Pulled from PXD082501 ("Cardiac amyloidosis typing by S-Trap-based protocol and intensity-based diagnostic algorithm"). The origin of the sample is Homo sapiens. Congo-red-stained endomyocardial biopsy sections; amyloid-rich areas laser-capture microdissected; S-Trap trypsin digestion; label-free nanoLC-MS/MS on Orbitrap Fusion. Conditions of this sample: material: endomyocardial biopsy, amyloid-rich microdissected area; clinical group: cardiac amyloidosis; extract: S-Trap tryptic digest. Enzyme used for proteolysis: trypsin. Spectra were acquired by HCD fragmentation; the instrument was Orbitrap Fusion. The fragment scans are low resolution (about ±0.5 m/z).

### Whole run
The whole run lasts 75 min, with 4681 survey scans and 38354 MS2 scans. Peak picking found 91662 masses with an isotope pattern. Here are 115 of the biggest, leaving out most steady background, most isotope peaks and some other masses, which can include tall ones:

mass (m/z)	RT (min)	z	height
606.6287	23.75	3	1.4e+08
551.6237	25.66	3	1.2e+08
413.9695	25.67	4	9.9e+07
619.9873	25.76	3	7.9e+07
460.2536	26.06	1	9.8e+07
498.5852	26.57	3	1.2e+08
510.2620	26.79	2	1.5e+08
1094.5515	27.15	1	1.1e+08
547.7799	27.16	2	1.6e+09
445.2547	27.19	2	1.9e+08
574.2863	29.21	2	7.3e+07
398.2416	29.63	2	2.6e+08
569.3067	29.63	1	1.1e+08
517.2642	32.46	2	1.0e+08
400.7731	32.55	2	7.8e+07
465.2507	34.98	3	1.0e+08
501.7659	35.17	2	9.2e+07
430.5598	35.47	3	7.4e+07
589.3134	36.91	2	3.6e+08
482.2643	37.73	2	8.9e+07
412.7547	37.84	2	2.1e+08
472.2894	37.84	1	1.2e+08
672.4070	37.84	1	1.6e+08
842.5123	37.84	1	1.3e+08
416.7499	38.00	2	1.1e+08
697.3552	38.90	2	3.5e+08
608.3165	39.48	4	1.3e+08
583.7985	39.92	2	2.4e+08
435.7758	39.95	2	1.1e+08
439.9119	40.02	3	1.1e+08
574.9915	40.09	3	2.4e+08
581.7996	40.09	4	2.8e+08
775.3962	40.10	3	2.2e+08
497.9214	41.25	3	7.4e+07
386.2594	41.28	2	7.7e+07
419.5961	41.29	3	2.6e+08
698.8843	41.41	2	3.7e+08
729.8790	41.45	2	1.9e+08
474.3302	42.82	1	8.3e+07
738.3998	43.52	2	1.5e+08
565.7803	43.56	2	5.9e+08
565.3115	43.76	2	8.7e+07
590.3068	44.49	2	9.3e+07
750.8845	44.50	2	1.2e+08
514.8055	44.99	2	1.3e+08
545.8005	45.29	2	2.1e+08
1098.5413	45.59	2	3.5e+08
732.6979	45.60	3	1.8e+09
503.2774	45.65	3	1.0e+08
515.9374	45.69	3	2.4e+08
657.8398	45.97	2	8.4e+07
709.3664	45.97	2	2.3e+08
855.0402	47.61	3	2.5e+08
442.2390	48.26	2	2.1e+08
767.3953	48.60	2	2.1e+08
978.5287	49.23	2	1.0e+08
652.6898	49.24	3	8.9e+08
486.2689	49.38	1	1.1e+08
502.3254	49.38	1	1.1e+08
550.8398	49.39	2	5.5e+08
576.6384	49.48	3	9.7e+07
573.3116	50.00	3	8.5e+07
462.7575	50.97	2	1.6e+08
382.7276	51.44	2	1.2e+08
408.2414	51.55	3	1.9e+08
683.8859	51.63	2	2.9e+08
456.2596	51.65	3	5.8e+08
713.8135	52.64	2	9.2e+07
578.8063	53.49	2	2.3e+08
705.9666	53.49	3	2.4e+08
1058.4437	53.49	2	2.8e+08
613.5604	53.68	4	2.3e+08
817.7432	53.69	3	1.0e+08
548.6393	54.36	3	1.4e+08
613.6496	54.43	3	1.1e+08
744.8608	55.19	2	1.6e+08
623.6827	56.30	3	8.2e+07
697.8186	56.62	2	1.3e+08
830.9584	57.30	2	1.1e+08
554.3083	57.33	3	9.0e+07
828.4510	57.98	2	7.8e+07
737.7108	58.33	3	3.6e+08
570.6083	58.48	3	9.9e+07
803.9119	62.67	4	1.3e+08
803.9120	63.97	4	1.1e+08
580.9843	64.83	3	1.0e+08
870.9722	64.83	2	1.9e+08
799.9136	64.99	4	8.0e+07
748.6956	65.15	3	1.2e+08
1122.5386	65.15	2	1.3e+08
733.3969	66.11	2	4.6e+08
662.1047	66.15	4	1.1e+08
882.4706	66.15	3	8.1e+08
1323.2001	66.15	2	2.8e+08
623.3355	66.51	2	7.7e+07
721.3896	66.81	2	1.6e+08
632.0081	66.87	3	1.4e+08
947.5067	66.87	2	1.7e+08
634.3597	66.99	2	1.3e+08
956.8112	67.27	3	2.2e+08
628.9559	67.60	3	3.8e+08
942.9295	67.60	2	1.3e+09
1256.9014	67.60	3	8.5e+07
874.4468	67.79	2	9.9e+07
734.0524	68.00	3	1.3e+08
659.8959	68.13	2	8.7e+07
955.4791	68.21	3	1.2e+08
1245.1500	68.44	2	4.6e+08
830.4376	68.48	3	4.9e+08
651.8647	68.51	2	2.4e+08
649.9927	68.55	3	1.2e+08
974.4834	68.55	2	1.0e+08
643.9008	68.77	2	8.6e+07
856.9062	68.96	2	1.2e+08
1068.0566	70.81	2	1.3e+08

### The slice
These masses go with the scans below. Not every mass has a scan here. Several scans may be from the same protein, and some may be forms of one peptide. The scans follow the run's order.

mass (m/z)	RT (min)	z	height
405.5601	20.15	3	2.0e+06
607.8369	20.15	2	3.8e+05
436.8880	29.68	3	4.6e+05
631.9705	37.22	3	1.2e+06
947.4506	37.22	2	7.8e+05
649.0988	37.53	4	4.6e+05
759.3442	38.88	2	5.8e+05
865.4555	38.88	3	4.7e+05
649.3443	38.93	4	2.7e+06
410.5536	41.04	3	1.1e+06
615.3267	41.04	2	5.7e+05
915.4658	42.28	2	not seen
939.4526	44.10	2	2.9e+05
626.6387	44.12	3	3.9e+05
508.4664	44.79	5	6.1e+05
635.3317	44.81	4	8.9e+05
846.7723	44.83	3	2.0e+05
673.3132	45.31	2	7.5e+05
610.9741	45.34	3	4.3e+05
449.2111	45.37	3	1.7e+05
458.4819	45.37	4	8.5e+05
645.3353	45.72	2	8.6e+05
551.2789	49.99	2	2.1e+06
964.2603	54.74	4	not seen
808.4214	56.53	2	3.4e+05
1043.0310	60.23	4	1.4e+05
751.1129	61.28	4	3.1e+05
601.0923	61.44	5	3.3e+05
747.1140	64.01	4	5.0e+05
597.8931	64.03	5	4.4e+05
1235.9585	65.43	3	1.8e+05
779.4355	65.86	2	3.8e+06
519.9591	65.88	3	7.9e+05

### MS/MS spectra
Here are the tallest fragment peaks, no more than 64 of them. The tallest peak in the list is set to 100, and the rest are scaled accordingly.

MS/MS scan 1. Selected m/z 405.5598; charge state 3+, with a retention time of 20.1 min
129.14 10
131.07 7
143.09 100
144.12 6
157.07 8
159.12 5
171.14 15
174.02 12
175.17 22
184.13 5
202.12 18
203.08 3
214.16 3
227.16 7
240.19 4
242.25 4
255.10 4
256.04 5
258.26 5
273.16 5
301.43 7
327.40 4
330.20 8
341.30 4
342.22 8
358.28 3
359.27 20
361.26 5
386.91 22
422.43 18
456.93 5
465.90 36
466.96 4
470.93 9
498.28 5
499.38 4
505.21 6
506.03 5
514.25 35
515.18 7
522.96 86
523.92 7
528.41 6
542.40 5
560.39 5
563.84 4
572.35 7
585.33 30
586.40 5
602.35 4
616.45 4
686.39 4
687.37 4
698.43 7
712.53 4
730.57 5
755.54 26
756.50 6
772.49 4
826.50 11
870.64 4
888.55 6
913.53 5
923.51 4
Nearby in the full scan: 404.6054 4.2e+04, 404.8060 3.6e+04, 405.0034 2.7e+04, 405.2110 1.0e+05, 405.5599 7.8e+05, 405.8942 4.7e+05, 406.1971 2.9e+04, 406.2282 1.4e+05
Fragment annotation: y1 at 175.17, y3 at 359.27, y5 at 602.35, y6^2 at 358.28, y7 at 772.49, y7^2 at 386.91, y8^2 at 422.43, y9^2 at 465.90, y10^2 at 522.96, y11^2 at 572.35, b2 at 171.14, y1-H2O at 157.07, y7-NH3 at 755.54, y8-NH3 at 826.50, a2 at 143.09, y7-NH3 13C at 756.50
Assignment: AVNSAGISRPSR (confidence 0.99)

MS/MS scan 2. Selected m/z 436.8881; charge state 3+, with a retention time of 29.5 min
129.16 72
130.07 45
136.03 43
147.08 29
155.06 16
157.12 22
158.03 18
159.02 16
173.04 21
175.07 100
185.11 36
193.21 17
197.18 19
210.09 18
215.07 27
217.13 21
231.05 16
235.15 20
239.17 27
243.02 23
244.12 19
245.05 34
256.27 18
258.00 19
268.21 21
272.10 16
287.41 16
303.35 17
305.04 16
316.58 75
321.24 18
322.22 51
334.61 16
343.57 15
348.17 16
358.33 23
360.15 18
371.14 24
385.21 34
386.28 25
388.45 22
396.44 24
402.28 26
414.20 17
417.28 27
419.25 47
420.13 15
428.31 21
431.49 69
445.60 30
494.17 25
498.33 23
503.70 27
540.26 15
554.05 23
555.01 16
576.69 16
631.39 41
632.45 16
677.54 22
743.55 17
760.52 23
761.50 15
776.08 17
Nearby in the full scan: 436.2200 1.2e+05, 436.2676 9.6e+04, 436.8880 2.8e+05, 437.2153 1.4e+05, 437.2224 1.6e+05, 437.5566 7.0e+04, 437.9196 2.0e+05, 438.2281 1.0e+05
Fragment annotation: y1 at 175.07, y2 at 322.22, y3 at 419.25, y9^2 at 576.69, y9^3 at 385.21, b5^2 at 316.58, b7^2 at 445.60, y1-H2O at 157.12, a1 at 129.16, b8^2 or y8-H2O^2 at 494.17, y3 13C at 420.13
Assignment: RFRGDEEPFR (confidence 0.99)

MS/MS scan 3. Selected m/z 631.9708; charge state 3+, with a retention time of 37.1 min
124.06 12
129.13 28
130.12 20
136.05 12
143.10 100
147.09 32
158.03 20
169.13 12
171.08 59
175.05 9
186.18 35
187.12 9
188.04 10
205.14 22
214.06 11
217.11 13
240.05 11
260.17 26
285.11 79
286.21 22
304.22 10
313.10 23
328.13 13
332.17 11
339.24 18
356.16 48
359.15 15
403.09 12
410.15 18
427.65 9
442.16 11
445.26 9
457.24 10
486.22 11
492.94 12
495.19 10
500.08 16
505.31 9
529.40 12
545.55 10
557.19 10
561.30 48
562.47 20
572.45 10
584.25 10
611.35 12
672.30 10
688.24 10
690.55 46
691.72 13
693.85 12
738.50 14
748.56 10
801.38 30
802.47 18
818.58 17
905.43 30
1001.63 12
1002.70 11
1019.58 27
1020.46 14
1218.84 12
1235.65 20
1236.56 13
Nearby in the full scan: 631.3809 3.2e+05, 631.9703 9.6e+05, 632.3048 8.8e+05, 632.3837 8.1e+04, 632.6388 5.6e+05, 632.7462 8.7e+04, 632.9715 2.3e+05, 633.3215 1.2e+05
Fragment annotation: y1 at 147.09, y2 at 260.17, y3 at 359.15, y5 at 561.30, y8 at 905.43, y9 at 1019.58, y11 at 1235.65, b2 at 171.08, b3 at 285.11, b4 at 356.16, y4-NH3 at 457.24, y6-H2O at 672.30, y7-NH3 at 801.38, b10-H2O^2 at 486.22, a2 at 143.10, a4 at 328.13, b10^2 or b6-NH3 at 495.19, y5 13C at 562.47, y7-NH3 13C at 802.47, y9 13C at 1020.46, y11 13C at 1236.56
Assignment: AVNAVGM(ox)SENSQESDVIK (confidence 0.99)

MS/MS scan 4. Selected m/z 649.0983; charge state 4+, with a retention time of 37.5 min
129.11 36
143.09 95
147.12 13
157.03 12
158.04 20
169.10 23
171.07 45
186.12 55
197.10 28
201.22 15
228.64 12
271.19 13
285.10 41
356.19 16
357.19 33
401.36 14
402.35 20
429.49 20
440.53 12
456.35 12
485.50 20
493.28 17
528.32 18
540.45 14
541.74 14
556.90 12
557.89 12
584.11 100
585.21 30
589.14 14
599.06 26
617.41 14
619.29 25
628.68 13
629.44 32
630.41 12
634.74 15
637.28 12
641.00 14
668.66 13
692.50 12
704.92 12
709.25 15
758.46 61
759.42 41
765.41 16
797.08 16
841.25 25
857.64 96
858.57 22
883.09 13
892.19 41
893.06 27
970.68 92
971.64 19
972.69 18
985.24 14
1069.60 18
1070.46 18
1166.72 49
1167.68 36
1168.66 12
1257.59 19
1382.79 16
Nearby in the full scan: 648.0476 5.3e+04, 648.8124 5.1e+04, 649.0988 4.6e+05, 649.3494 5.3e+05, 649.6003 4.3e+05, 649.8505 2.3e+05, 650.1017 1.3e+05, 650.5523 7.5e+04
Fragment annotation: y1 at 147.12, y4 at 402.35, y6 at 629.44, y7 at 758.46, y8 at 857.64, y8^2 at 429.49, y9 at 970.68, y10 at 1069.60, y11 at 1166.72, y11^2 at 584.11, y13 at 1382.79, y17^2 at 892.19, b2 at 171.07, b3 at 285.10, b4 at 356.19, y1-H2O at 129.11, y5-H2O at 540.45, y17-H2O^2 at 883.09, b14-H2O^2 at 641.00, a2 at 143.09, y6 13C at 630.41, y8 13C at 858.57, y9 13C at 971.64, y11 13C at 1167.68
Assignment: AVNANGVGKPSDTSEPVLVEARPGTK (confidence 0.99)

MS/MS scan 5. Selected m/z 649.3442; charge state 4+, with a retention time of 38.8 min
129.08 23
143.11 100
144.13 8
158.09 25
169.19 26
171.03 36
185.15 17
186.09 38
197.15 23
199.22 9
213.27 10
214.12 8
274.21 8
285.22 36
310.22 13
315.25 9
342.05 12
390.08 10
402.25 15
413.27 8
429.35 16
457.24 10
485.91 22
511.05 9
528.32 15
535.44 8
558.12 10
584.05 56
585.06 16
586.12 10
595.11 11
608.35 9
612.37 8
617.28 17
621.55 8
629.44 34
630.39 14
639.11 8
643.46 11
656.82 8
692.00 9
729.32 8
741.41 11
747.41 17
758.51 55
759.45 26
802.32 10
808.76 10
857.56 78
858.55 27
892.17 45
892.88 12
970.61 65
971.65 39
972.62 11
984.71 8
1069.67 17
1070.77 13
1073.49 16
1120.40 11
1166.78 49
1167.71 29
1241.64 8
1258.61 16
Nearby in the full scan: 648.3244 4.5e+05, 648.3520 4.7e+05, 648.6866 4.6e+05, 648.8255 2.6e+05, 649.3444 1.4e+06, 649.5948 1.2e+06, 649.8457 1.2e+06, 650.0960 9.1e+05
Compared with scan 4, this peptide measures about 0.98 Da heavier. The peaks in common include scan 4's y7, y8, y8^2, y9, y10, y11, y11^2 and y17^2.
Fragment annotation: y4 at 402.25, y6 at 629.44, y6^2 at 315.25, y7 at 758.51, y8 at 857.56, y8^2 at 429.35, y9 at 970.61, y9^2 at 485.91, y10 at 1069.67, y10^2 at 535.44, y11 at 1166.78, y11^2 at 584.05, y13^2 at 692.00, y17^2 at 892.17, y17^3 at 595.11, y19^2 at 984.71, y19^3 at 656.82, y22^2 at 1120.40, y22^3 at 747.41, b2 at 171.03, b3 at 285.22, b6 at 528.32, y6-NH3 at 612.37, a2 at 143.11, y6 13C at 630.39, y7 13C at 759.45, y8 13C at 858.55, y9 13C at 971.65, y10 13C at 1070.77, y11 13C at 1167.71
Assignment: AVNAN(deam)GVGKPSDTSEPVLVEARPGTK (confidence 0.90)

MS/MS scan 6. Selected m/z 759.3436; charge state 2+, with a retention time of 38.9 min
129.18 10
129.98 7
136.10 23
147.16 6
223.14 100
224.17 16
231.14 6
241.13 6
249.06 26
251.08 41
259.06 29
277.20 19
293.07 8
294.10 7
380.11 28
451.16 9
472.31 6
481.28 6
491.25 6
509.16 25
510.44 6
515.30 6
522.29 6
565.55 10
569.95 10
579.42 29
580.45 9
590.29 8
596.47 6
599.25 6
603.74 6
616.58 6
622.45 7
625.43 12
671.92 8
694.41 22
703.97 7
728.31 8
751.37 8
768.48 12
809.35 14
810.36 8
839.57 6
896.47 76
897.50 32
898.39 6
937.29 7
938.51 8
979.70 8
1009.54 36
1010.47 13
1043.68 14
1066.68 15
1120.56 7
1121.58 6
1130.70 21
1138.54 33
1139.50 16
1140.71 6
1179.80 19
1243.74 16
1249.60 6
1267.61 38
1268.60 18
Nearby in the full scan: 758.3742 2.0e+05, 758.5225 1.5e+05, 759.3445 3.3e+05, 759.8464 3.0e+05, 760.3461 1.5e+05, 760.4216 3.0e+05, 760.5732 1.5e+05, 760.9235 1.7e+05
Fragment annotation: y1 at 147.16, y4 at 579.42, y5 at 694.41, y6 at 809.35, y7 at 896.47, y8 at 1009.54, y9 at 1138.54, y9^2 at 569.95, y10 at 1267.61, b2 at 251.08, b3 at 380.11, b4 at 509.16, b5 at 622.45, y1-H2O at 129.18, y2-NH3 at 277.20, y9-H2O at 1120.56, y10-H2O at 1249.60, y10-H2O^2 at 625.43, b4-H2O at 491.25, a2 at 223.14, a4 at 481.28, Imm-Y at 136.10, y4 13C at 580.45, y6 13C at 810.36, y7 13C at 897.50, y8 13C at 1010.47, y9 13C at 1139.50, y10 13C at 1268.60
Assignment: SYEEISDDERFK (confidence 0.99)

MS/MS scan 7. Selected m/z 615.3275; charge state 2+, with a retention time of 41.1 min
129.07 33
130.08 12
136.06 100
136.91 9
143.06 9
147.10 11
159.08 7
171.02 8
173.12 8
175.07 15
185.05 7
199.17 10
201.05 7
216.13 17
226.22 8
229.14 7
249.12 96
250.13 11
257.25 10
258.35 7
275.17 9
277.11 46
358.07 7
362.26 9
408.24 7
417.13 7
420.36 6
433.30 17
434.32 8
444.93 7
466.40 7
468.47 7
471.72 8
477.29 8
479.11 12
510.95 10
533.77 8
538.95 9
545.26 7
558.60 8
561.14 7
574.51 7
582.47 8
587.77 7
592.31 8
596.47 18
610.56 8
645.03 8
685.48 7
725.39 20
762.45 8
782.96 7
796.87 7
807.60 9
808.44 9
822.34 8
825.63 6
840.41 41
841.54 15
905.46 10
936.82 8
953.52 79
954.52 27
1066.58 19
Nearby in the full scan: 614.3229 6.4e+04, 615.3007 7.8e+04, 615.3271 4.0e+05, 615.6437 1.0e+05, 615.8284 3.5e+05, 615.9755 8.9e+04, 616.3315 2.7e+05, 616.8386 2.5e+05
Fragment annotation: y1 at 147.10, y2 at 275.17, y4 at 433.30, y5 at 596.47, y6 at 725.39, y7 at 840.41, y8 at 953.52, y9 at 1066.58, b2 at 277.11, y1-H2O at 129.07, y2-H2O at 257.25, y7-H2O at 822.34, a2 at 249.12, y3 or a3 at 362.26, a4 or y8^2 at 477.29, y7 13C at 841.54, y8 13C at 954.52
Assignment: YLLDEYASKK (confidence 0.99)

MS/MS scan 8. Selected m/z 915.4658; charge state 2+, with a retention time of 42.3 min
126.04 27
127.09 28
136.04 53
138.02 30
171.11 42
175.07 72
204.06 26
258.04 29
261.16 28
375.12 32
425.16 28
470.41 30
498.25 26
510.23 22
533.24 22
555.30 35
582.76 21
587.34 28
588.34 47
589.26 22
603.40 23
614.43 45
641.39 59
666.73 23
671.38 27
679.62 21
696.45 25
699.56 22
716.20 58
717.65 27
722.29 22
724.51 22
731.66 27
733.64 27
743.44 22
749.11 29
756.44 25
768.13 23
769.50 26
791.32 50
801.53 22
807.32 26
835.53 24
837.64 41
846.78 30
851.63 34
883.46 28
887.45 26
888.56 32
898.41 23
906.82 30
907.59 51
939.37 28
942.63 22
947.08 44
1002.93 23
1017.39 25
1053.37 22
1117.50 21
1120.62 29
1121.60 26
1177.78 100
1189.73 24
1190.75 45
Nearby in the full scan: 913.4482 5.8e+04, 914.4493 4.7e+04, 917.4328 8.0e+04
Fragment annotation: y1 at 175.07, y3 at 425.16, y5 at 641.39, y6 at 756.44, y8 at 942.63, y10^2 at 614.43, b2 at 261.16, b5 at 603.40, b7 at 888.56, b10 at 1189.73, b4-H2O at 470.41, prec-H2O^2 at 906.82
Assignment: FIINDREVSDSEIHR (confidence 0.99)

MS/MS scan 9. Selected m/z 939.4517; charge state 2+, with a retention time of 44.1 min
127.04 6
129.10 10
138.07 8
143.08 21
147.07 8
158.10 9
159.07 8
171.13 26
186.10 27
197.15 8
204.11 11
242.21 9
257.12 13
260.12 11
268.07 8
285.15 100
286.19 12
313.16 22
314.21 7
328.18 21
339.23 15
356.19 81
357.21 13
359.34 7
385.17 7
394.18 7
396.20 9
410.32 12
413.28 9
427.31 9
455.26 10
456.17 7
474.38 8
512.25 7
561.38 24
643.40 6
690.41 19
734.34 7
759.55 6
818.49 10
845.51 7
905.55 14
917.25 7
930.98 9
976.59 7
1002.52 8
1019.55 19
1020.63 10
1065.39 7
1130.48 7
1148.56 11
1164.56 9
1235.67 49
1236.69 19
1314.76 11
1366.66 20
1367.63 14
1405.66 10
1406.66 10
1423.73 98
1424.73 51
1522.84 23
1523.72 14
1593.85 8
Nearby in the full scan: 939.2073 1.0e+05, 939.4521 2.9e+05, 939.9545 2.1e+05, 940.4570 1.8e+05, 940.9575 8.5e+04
Relative to scan 3, the neutral mass is about 16.00 Da lighter. Recurring here: scan 3's b4, y1, y2, y3, y5, y8, y9 and y11.
Fragment annotation: y1 at 147.07, y2 at 260.12, y3 at 359.34, y4 at 474.38, y5 at 561.38, y6 at 690.41, y7 at 818.49, y8 at 905.55, y9 at 1019.55, y10 at 1148.56, y11 at 1235.67, y12 at 1366.66, y13 at 1423.73, y14 at 1522.84, y15 at 1593.85, b2 at 171.13, b3 at 285.15, b4 at 356.19, b5 at 455.26, b6 at 512.25, b7 at 643.40, y1-H2O at 129.10, y2-H2O at 242.21, y9-NH3 at 1002.52, y10-H2O at 1130.48, y13-H2O at 1405.66, y13-NH3 at 1406.66, y16-H2O^2 at 845.51, b3-NH3 at 268.07, b4-NH3 at 339.23, a2 at 143.08, a3 at 257.12, a4 at 328.18, a5 at 427.31, b4 13C at 357.21, y9 13C at 1020.63, y11 13C at 1236.69, y12 13C at 1367.63, y13 13C at 1424.73, y14 13C at 1523.72
Assignment: AVNAVGMSENSQESDVIK (confidence 0.99)

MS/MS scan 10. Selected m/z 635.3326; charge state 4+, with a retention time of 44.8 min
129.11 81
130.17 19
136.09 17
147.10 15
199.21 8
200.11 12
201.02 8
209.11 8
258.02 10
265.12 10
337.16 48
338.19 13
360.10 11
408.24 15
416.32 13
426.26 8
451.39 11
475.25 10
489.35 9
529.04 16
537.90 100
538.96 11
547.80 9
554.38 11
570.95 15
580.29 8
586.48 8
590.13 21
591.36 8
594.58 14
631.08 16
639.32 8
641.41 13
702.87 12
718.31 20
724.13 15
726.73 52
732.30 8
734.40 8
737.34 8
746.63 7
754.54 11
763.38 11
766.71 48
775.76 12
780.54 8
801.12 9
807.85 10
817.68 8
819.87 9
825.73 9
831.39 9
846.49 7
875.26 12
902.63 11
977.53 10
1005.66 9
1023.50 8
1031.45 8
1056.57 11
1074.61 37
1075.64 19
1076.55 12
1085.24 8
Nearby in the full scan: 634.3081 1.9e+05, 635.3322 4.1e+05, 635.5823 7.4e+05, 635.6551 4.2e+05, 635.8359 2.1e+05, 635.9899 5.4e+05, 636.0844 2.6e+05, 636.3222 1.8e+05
Fragment annotation: y1 at 147.10, y3 at 360.10, y6^2 at 337.16, b6 at 718.31, b7 at 831.39, b7^2 at 416.32, b9 at 1074.61, b9^2 at 537.90, b12^2 at 732.30, y1-H2O at 129.11, b9-H2O at 1056.57, prec-H2O^4 at 631.08, Imm-Y at 136.09
Assignment: ELAKEFLENYLLTDEGLEAVNK (confidence 0.90)

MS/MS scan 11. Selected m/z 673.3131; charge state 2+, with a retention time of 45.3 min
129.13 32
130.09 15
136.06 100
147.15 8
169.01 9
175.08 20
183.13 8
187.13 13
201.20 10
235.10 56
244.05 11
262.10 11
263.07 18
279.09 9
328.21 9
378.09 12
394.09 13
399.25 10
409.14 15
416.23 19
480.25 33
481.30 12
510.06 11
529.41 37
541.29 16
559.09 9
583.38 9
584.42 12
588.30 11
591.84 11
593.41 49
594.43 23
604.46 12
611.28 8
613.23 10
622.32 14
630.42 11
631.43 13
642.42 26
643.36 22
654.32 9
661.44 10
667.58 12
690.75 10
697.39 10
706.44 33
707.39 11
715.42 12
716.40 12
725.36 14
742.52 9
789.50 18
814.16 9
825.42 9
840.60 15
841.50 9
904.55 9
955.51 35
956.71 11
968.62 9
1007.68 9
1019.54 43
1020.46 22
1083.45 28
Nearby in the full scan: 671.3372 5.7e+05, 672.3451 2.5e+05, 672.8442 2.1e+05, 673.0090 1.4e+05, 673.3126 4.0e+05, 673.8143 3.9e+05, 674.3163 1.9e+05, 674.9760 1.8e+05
Fragment annotation: y1 at 175.08, y2 at 262.10, y3 at 409.14, y4 at 480.25, y5 at 593.41, y6 at 706.44, y9 at 1083.45, b2 at 263.07, b3 at 378.09, a2 at 235.10, Imm-Y at 136.06, y4 13C at 481.30, y5 13C at 594.43, y6 13C at 707.39
Assignment: VYDDM(ox)ILAM(ox)SR (confidence 0.99)

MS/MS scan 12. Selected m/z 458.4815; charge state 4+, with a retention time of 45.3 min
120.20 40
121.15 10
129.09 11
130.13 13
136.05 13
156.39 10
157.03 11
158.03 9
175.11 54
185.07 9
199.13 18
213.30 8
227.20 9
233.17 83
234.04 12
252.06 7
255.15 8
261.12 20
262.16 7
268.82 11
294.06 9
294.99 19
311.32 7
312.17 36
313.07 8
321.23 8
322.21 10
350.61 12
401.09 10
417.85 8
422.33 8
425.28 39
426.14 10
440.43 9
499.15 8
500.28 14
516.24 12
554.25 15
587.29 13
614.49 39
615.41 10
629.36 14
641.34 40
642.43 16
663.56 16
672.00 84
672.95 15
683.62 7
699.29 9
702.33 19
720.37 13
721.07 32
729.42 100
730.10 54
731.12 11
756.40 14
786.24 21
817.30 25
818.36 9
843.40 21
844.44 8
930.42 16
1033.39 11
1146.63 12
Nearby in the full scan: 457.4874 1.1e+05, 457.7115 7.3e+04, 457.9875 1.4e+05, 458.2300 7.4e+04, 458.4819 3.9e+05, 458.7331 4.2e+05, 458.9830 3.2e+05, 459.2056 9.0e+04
Against scan 8, the neutral mass is about 0.98 Da heavier. Recurring here: scan 8's b2, y1, y3, y5, y6 and y10^2.
Fragment annotation: y1 at 175.11, y2 at 312.17, y3 at 425.28, y3^2 at 213.30, y4 at 554.25, y5 at 641.34, y5^2 at 321.23, y6 at 756.40, y7 at 843.40, y7^2 at 422.33, y10^2 at 614.49, y11^2 at 672.00, y12^2 at 729.42, y13^2 at 786.24, b2 at 261.12, y12-H2O^2 at 720.37, a2 at 233.17, Imm-F at 120.20, y3 13C at 426.14, y5 13C at 642.43, y7 13C at 844.44
Assignment: FIIN(deam)DREVSDSEIHR (confidence 0.90)

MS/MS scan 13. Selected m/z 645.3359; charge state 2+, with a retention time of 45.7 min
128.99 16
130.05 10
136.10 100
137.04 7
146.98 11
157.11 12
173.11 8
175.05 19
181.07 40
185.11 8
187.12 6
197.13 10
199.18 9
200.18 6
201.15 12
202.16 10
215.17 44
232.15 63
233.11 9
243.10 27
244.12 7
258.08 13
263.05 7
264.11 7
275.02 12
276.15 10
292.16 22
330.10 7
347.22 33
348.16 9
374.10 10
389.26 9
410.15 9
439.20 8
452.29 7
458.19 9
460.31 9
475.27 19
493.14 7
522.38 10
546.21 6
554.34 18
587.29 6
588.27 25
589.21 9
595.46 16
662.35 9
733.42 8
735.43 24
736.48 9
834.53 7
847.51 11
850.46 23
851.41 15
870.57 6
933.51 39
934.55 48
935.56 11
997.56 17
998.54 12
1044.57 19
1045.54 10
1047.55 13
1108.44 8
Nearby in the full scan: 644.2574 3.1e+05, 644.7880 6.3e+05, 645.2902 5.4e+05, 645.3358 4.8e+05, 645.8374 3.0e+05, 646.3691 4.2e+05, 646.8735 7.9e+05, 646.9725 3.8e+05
Fragment annotation: y1 at 146.98, y3 at 389.26, y4 at 460.31, y6 at 662.35, y7 at 733.42, y8 at 847.51, y9 at 934.55, y10 at 1047.55, b2 at 243.10, y1-H2O at 128.99, y2-H2O at 258.08, b10-NH3 at 997.56, a2 at 215.17, y9 13C at 935.56, b10-NH3 13C at 998.54
Assignment: ELISNASDALEK (confidence 0.98)

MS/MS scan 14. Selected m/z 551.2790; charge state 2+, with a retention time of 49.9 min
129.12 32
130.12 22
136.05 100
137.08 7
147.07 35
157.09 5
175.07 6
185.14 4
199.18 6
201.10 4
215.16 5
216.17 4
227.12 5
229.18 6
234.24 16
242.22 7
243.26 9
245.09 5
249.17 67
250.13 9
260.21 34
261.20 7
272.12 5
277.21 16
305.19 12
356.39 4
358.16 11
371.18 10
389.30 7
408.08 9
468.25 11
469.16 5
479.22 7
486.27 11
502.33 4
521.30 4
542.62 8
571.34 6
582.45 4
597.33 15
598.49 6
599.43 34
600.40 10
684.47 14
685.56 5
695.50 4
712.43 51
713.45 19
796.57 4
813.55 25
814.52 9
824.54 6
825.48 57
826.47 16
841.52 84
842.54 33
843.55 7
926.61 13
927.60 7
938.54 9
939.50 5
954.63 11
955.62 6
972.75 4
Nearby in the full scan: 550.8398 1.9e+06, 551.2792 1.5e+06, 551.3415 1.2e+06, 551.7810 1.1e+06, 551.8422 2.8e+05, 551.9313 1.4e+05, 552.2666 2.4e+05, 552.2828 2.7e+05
Relative to scan 7, the neutral mass is about 128.10 Da lighter. Recurring here: that scan's b2 and y1. Shifted by that mass: that scan's y4 to 305.19 (y3 here), y5 to 468.25 (y4 here), y6 to 597.33 (y5 here), y7 to 712.43 (y6 here), y8 to 825.48 (y7 here).
Fragment annotation: y1 at 147.07, y2 at 234.24, y3 at 305.19, y4 at 468.25, y5 at 597.33, y6 at 712.43, y7 at 825.48, y8 at 938.54, b2 at 277.21, y1-H2O at 129.12, a2 at 249.17, prec-H2O^2 at 542.62, y5 13C at 598.49, y6 13C at 713.45, y7 13C at 826.47, y8 13C at 939.50
Assignment: YLLDEYASK (confidence 0.99)

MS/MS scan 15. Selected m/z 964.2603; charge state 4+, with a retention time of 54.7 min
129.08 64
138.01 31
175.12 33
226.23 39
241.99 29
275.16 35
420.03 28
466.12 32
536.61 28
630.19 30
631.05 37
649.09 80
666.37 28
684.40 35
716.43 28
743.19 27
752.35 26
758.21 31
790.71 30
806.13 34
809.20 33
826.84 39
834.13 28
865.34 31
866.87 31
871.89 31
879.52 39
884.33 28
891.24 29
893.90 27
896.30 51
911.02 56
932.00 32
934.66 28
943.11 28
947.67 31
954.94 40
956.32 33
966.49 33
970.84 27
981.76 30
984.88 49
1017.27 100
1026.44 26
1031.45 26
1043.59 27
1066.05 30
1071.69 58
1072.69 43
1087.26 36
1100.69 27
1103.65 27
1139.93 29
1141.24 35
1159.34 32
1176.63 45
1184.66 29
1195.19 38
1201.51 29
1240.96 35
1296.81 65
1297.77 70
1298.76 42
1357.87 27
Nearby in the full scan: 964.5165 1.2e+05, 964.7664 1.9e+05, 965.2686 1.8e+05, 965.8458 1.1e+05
Fragment annotation: none made
Assignment: unidentified

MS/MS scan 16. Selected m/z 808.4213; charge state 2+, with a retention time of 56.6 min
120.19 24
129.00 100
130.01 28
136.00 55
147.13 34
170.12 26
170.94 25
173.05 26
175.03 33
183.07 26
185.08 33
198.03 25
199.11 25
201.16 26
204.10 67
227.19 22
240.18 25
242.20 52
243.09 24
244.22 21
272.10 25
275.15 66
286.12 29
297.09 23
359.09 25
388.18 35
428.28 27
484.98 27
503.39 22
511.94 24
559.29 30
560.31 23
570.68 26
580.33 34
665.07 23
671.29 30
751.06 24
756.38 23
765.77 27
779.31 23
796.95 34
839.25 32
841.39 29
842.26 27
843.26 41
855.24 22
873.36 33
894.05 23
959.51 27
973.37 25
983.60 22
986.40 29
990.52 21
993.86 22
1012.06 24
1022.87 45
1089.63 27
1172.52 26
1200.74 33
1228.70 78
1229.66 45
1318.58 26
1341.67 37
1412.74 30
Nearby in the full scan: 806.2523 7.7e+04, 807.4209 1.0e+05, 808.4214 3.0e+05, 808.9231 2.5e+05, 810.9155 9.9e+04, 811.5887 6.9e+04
Fragment annotation: y1 at 147.13, y2 at 204.10, y3 at 275.15, y4 at 388.18, y11 at 1172.52, y12 at 1229.66, y14^2 at 751.06, b8 at 873.36, b9 at 986.40, b11 at 1228.70, b12 at 1341.67, b12^2 at 671.29, b13 at 1412.74, y1-H2O at 129.00, a3 at 359.09
Assignment: DDRGQDVSILEIAGK (confidence 0.99)

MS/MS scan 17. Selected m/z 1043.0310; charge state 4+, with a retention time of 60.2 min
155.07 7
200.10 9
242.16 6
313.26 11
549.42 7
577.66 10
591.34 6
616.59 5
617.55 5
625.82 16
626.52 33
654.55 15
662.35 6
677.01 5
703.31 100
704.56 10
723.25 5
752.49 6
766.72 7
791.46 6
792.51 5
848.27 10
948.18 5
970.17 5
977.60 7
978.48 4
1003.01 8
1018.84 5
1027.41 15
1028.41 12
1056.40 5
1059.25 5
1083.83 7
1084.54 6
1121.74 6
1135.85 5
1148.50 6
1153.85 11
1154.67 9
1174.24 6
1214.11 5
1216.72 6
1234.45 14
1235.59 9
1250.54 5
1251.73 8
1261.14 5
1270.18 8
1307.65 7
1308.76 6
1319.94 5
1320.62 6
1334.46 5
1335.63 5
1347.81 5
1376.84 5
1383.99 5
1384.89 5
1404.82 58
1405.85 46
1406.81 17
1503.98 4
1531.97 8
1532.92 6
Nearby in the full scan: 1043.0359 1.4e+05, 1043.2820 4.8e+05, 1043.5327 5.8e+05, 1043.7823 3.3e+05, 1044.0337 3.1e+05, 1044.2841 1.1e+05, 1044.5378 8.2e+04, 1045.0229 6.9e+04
Fragment annotation: y5 at 591.34, y11 at 1153.85, y11^2 at 577.66, y12 at 1250.54, y13 at 1307.65, y13^2 at 654.55, y14 at 1404.82, y14^2 at 703.31, y15^2 at 752.49, y23^2 at 1174.24, b2 at 242.16, b3 at 313.26, b5 at 549.42, b7 at 791.46, b9 at 977.60, b12 at 1347.81, b14 at 1531.97, b14^2 at 766.72, b18^2 at 1027.41, b19^2 at 1083.83, b22^2 at 1234.45, b11-H2O at 1216.72, y19^3 or y12^2 at 625.82, b15^2 or b8 at 848.27, b9 13C at 978.48, y11 13C at 1154.67, y13 13C at 1308.76, y14 13C at 1405.85
Assignment: LQAVHLEGEKEIAIYQDDLEGDAQVPGPPTGVHASEISR (confidence 0.99)

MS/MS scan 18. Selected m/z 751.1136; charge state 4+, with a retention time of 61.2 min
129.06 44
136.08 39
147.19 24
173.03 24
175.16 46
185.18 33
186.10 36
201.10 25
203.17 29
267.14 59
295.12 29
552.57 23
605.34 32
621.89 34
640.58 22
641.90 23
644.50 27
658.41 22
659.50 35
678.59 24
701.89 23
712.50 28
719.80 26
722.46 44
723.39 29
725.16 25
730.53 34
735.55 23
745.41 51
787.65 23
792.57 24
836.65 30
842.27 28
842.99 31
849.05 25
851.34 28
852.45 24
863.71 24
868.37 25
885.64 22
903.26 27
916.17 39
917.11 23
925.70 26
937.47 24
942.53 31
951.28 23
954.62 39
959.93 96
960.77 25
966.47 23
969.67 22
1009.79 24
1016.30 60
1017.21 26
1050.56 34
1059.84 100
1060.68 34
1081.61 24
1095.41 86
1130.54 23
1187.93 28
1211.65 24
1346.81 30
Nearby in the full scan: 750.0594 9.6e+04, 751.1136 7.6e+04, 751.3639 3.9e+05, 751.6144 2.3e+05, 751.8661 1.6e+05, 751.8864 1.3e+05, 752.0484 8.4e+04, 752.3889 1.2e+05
Fragment annotation: y1 at 175.16, y4 at 552.57, y6 at 722.46, y7 at 851.34, y8 at 966.47, y9 at 1081.61, y11 at 1346.81, y14^2 at 842.27, y15^2 at 916.17, y16^2 at 959.93, y17^2 at 1016.30, y18^2 at 1059.84, y19^2 at 1095.41, y21^2 at 1187.93, y24^3 at 903.26, b2 at 295.12, b18-H2O^2 at 1009.79, a2 at 267.14, y10^2 or y15-H2O^3 at 605.34, y19^3 or y12^2 at 730.53, Imm-Y at 136.08
Assignment: M(ox)FFGEGQASLSFSHLHKDDEGLYTLR (confidence 0.99)

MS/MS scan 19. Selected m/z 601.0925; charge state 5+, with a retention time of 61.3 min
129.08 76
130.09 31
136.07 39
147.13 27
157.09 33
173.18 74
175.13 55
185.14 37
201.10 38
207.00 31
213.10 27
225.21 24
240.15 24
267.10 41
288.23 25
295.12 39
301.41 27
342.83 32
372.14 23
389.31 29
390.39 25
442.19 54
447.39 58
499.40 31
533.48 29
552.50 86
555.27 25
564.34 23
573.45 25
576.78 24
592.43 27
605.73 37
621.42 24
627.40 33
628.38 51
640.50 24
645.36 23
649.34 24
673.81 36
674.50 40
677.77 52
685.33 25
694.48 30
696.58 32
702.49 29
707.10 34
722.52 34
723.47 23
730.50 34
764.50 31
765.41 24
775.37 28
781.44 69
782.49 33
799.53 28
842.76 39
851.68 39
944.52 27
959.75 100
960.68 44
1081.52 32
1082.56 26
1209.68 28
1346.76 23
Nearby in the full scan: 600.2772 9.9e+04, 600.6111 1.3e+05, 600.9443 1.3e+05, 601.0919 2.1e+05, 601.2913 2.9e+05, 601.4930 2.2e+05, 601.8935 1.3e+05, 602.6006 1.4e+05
Same neutral mass as scan 18, in a different charge state and at about the same time. The peaks in common include that scan's y1, y4, y6, y7, y9, y11, y14^2 and y16^2.
Fragment annotation: y1 at 175.13, y2 at 288.23, y3 at 389.31, y4 at 552.50, y6 at 722.52, y7 at 851.68, y9 at 1081.52, y10 at 1209.68, y11 at 1346.76, y14^2 at 842.76, y16^2 at 959.75, y17^3 at 677.77, y18^3 at 707.10, b2 at 295.12, b3 at 442.19, b4 at 499.40, b5 at 628.38, b6 at 685.33, y1-H2O at 157.09, b13-H2O^2 at 694.48, a2 at 267.10, y19^3 or y12^2 at 730.50, Imm-Y at 136.07, y9 13C at 1082.56
Assignment: M(ox)FFGEGQASLSFSHLHKDDEGLYTLR (confidence 0.99)

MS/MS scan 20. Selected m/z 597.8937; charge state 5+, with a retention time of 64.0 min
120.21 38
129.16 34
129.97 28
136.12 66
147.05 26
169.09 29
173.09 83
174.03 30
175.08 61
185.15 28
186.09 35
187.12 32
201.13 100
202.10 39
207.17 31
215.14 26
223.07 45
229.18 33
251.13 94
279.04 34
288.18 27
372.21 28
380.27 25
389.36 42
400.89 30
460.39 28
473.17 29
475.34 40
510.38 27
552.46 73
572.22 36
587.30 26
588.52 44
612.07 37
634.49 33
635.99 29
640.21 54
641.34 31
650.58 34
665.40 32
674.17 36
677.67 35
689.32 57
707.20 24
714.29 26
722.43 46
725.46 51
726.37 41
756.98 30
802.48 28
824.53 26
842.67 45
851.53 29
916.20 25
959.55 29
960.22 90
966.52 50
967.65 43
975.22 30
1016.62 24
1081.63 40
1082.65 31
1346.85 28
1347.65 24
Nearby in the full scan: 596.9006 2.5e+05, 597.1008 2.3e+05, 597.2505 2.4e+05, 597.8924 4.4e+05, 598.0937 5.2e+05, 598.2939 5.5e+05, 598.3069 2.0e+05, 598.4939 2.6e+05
Compared with scan 18, the neutral mass is about 15.99 Da lighter. Shared peaks include scan 18's y6, y7, y8, y9, y11, y14^2, y15^2 and y16^2. Shifted by that mass: that scan's b2 to 279.04.
Fragment annotation: y1 at 175.08, y2 at 288.18, y3 at 389.36, y4 at 552.46, y5 at 665.40, y6 at 722.43, y7 at 851.53, y8 at 966.52, y9 at 1081.63, y11 at 1346.85, y14^2 at 842.67, y15^2 at 916.20, y16^2 at 959.55, y16^3 at 640.21, b2 at 279.04, b17^3 at 635.99, y3-NH3 at 372.21, a2 at 251.13, b18^3 or y11^2 at 674.17, Imm-F at 120.21, Imm-Y at 136.12, y9 13C at 1082.65, y11 13C at 1347.65
Assignment: MFFGEGQASLSFSHLHKDDEGLYTLR (confidence 0.99)

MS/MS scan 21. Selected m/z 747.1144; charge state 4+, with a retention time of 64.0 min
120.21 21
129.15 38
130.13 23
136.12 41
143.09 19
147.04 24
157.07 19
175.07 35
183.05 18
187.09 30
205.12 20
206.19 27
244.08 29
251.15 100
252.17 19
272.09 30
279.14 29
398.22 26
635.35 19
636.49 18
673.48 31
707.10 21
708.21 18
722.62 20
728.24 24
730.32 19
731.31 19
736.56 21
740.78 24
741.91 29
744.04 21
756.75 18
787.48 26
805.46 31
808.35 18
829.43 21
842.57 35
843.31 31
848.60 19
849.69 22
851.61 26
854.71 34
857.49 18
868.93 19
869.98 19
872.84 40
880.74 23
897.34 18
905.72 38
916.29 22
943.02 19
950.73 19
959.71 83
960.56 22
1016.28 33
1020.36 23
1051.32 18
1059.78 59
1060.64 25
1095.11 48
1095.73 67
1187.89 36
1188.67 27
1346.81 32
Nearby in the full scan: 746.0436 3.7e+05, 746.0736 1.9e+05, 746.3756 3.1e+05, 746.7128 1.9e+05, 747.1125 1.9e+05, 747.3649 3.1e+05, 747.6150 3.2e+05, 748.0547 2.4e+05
Same neutral mass as scan 20, in a different charge state and at about the same time. Recurring here: scan 20's b2, y1, y6, y7, y11, y14^2, y15^2 and y16^2.
Fragment annotation: y1 at 175.07, y6 at 722.62, y7 at 851.61, y11 at 1346.81, y14^2 at 842.57, y15^2 at 916.29, y16^2 at 959.71, y17^2 at 1016.28, y18^2 at 1059.78, y19^2 at 1095.11, y21^2 at 1187.89, b2 at 279.14, y1-H2O at 157.07, y16-H2O^2 at 950.73, a2 at 251.15, a3 at 398.22, Imm-F at 120.21, Imm-Y at 136.12
Assignment: MFFGEGQASLSFSHLHKDDEGLYTLR (confidence 0.99)

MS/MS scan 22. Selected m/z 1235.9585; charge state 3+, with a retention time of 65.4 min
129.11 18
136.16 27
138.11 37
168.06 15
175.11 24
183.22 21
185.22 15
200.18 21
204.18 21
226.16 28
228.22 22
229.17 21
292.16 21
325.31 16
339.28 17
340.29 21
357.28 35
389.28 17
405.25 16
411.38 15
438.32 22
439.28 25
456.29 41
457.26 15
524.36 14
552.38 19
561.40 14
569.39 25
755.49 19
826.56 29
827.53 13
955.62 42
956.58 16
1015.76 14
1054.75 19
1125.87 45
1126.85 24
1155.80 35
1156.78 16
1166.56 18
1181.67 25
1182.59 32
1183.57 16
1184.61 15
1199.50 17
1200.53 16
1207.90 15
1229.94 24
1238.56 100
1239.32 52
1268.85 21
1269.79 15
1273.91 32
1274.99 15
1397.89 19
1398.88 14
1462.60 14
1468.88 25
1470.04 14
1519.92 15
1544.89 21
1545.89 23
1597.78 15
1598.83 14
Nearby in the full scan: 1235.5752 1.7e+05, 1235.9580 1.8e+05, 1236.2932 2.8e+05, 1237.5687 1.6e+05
Fragment annotation: y1 at 175.11, y3 at 389.28, y5 at 561.40, y7 at 755.49, y8 at 826.56, y9 at 955.62, y11 at 1155.80, y12 at 1268.85, y13 at 1397.89, y14 at 1468.88, y15 at 1597.78, y21^2 at 1125.87, y24^2 at 1238.56, y25^2 at 1273.91, b2 at 228.22, b3 at 357.28, b4 at 456.29, b5 at 569.39, b3-H2O at 339.28, b3-NH3 at 340.29, b4-H2O at 438.32, b4-NH3 at 439.28, b5-NH3 at 552.38, a2 at 200.18, y10 or b21^2 at 1054.75, b4 13C at 457.26, y8 13C at 827.53, y9 13C at 956.58, y11 13C at 1156.78, y12 13C at 1269.79, y13 13C at 1398.88, y14 13C at 1470.04, y15 13C at 1598.83
Assignment: QVEVIVDTGAM(ox)APGAPQVQAEEAELTVEAGHTATLR as its M+1 isotope (confidence 0.70); or QVEVIVDTGAM(ox)APGAPQ(deam)VQAEEAELTVEAGHTATLR (confidence 0.10); or QVEVIVDTGAM(ox)APGAPQVQ(deam)AEEAELTVEAGHTATLR (confidence 0.10)

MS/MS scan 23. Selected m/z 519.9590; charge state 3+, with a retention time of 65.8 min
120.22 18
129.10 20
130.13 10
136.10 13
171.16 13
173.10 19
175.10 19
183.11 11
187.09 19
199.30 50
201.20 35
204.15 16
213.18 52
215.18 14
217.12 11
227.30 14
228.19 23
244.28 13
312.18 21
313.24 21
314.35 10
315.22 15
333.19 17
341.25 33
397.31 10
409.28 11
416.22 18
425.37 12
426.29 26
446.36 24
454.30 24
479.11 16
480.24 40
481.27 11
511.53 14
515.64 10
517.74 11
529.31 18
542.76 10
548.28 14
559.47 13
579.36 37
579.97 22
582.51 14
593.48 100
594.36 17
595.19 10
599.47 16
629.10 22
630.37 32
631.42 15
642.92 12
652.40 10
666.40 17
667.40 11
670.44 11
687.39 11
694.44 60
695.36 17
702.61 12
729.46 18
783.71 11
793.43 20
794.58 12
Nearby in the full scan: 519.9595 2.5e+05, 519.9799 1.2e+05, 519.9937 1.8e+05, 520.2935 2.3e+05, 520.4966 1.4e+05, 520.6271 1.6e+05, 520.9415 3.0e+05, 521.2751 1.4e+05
Fragment annotation: y2 at 204.15, y3 at 333.19, y4 at 480.24, y5 at 593.48, y6 at 694.44, y7 at 793.43, y7^2 at 397.31, b2 at 227.30, b4 at 341.25, b5 at 454.30, y1-H2O at 129.10, y2-NH3 at 187.09, y3-H2O at 315.22, a2 at 199.30, a4 at 313.24, a5 at 426.29, b7 or y13^2 at 666.40, y4 13C at 481.27, y5 13C at 594.36, y6 13C at 695.36, y7 13C at 794.58
Assignment: LIGGLPDVVTIM(ox)EGK (confidence 0.99)

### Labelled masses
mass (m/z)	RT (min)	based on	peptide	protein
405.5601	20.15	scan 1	AVNSAGISRPSR	MYOM2
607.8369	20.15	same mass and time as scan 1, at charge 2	AVNSAGISRPSR	MYOM2
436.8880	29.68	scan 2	RFRGDEEPFR	MYOM2
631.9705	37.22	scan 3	AVNAVGM(ox)SENSQESDVIK	MYOM2
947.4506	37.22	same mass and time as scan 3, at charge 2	AVNAVGM(ox)SENSQESDVIK	MYOM2
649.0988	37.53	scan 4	AVNANGVGKPSDTSEPVLVEARPGTK	MYOM2
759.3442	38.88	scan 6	SYEEISDDERFK	MYOM2
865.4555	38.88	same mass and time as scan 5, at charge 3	AVNAN(deam)GVGKPSDTSEPVLVEARPGTK	MYOM2
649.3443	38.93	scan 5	AVNAN(deam)GVGKPSDTSEPVLVEARPGTK	MYOM2
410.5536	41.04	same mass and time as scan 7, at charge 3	YLLDEYASKK	MYOM2
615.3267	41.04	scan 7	YLLDEYASKK	MYOM2
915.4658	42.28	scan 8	FIINDREVSDSEIHR	MYOM2
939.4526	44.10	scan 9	AVNAVGMSENSQESDVIK	MYOM2
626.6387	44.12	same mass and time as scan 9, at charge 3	AVNAVGMSENSQESDVIK	MYOM2
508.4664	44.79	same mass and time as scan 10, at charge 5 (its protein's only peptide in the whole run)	ELAKEFLENYLLTDEGLEAVNK	malE (rests on one peptide)
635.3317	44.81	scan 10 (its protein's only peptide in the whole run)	ELAKEFLENYLLTDEGLEAVNK	malE (rests on one peptide)
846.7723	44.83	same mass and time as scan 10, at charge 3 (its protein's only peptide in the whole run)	ELAKEFLENYLLTDEGLEAVNK	malE (rests on one peptide)
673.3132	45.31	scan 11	VYDDM(ox)ILAM(ox)SR	MYOM2
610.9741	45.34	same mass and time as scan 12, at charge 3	FIIN(deam)DREVSDSEIHR	MYOM2
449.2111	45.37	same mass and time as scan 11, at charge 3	VYDDM(ox)ILAM(ox)SR	MYOM2
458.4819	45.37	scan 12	FIIN(deam)DREVSDSEIHR	MYOM2
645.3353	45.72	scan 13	ELISNASDALEK	TRAP1
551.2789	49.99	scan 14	YLLDEYASK	MYOM2
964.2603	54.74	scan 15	unknown	-
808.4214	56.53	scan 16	DDRGQDVSILEIAGK	MYOM2
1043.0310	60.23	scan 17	LQAVHLEGEKEIAIYQDDLEGDAQVPGPPTGVHASEISR	MYOM2
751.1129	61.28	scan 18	M(ox)FFGEGQASLSFSHLHKDDEGLYTLR	MYOM2
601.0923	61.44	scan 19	M(ox)FFGEGQASLSFSHLHKDDEGLYTLR	MYOM2
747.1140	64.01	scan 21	MFFGEGQASLSFSHLHKDDEGLYTLR	MYOM2
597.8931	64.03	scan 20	MFFGEGQASLSFSHLHKDDEGLYTLR	MYOM2
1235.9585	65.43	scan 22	QVEVIVDTGAM(ox)APGAPQVQAEEAELTVEAGHTATLR as its M+1 isotope (modification uncertain)	HSPG2
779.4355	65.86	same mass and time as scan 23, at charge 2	LIGGLPDVVTIM(ox)EGK	MYOM2
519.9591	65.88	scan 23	LIGGLPDVVTIM(ox)EGK	MYOM2

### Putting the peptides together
- Scans 1, 2, 3, 4, 5, 6, 7, 8, 9, 11, 12, 14, 16, 17, 18, 19, 20, 21 and 23: 13 peptides of Myomesin-2 (MYOM2, P54296). These scans cover residues 27-36, 248-257, 331-356, 459-470, 486-524, 686-703, 889-914, 946-957, 1049-1063, 1204-1229 and 1346-1360 of its 1465 residues.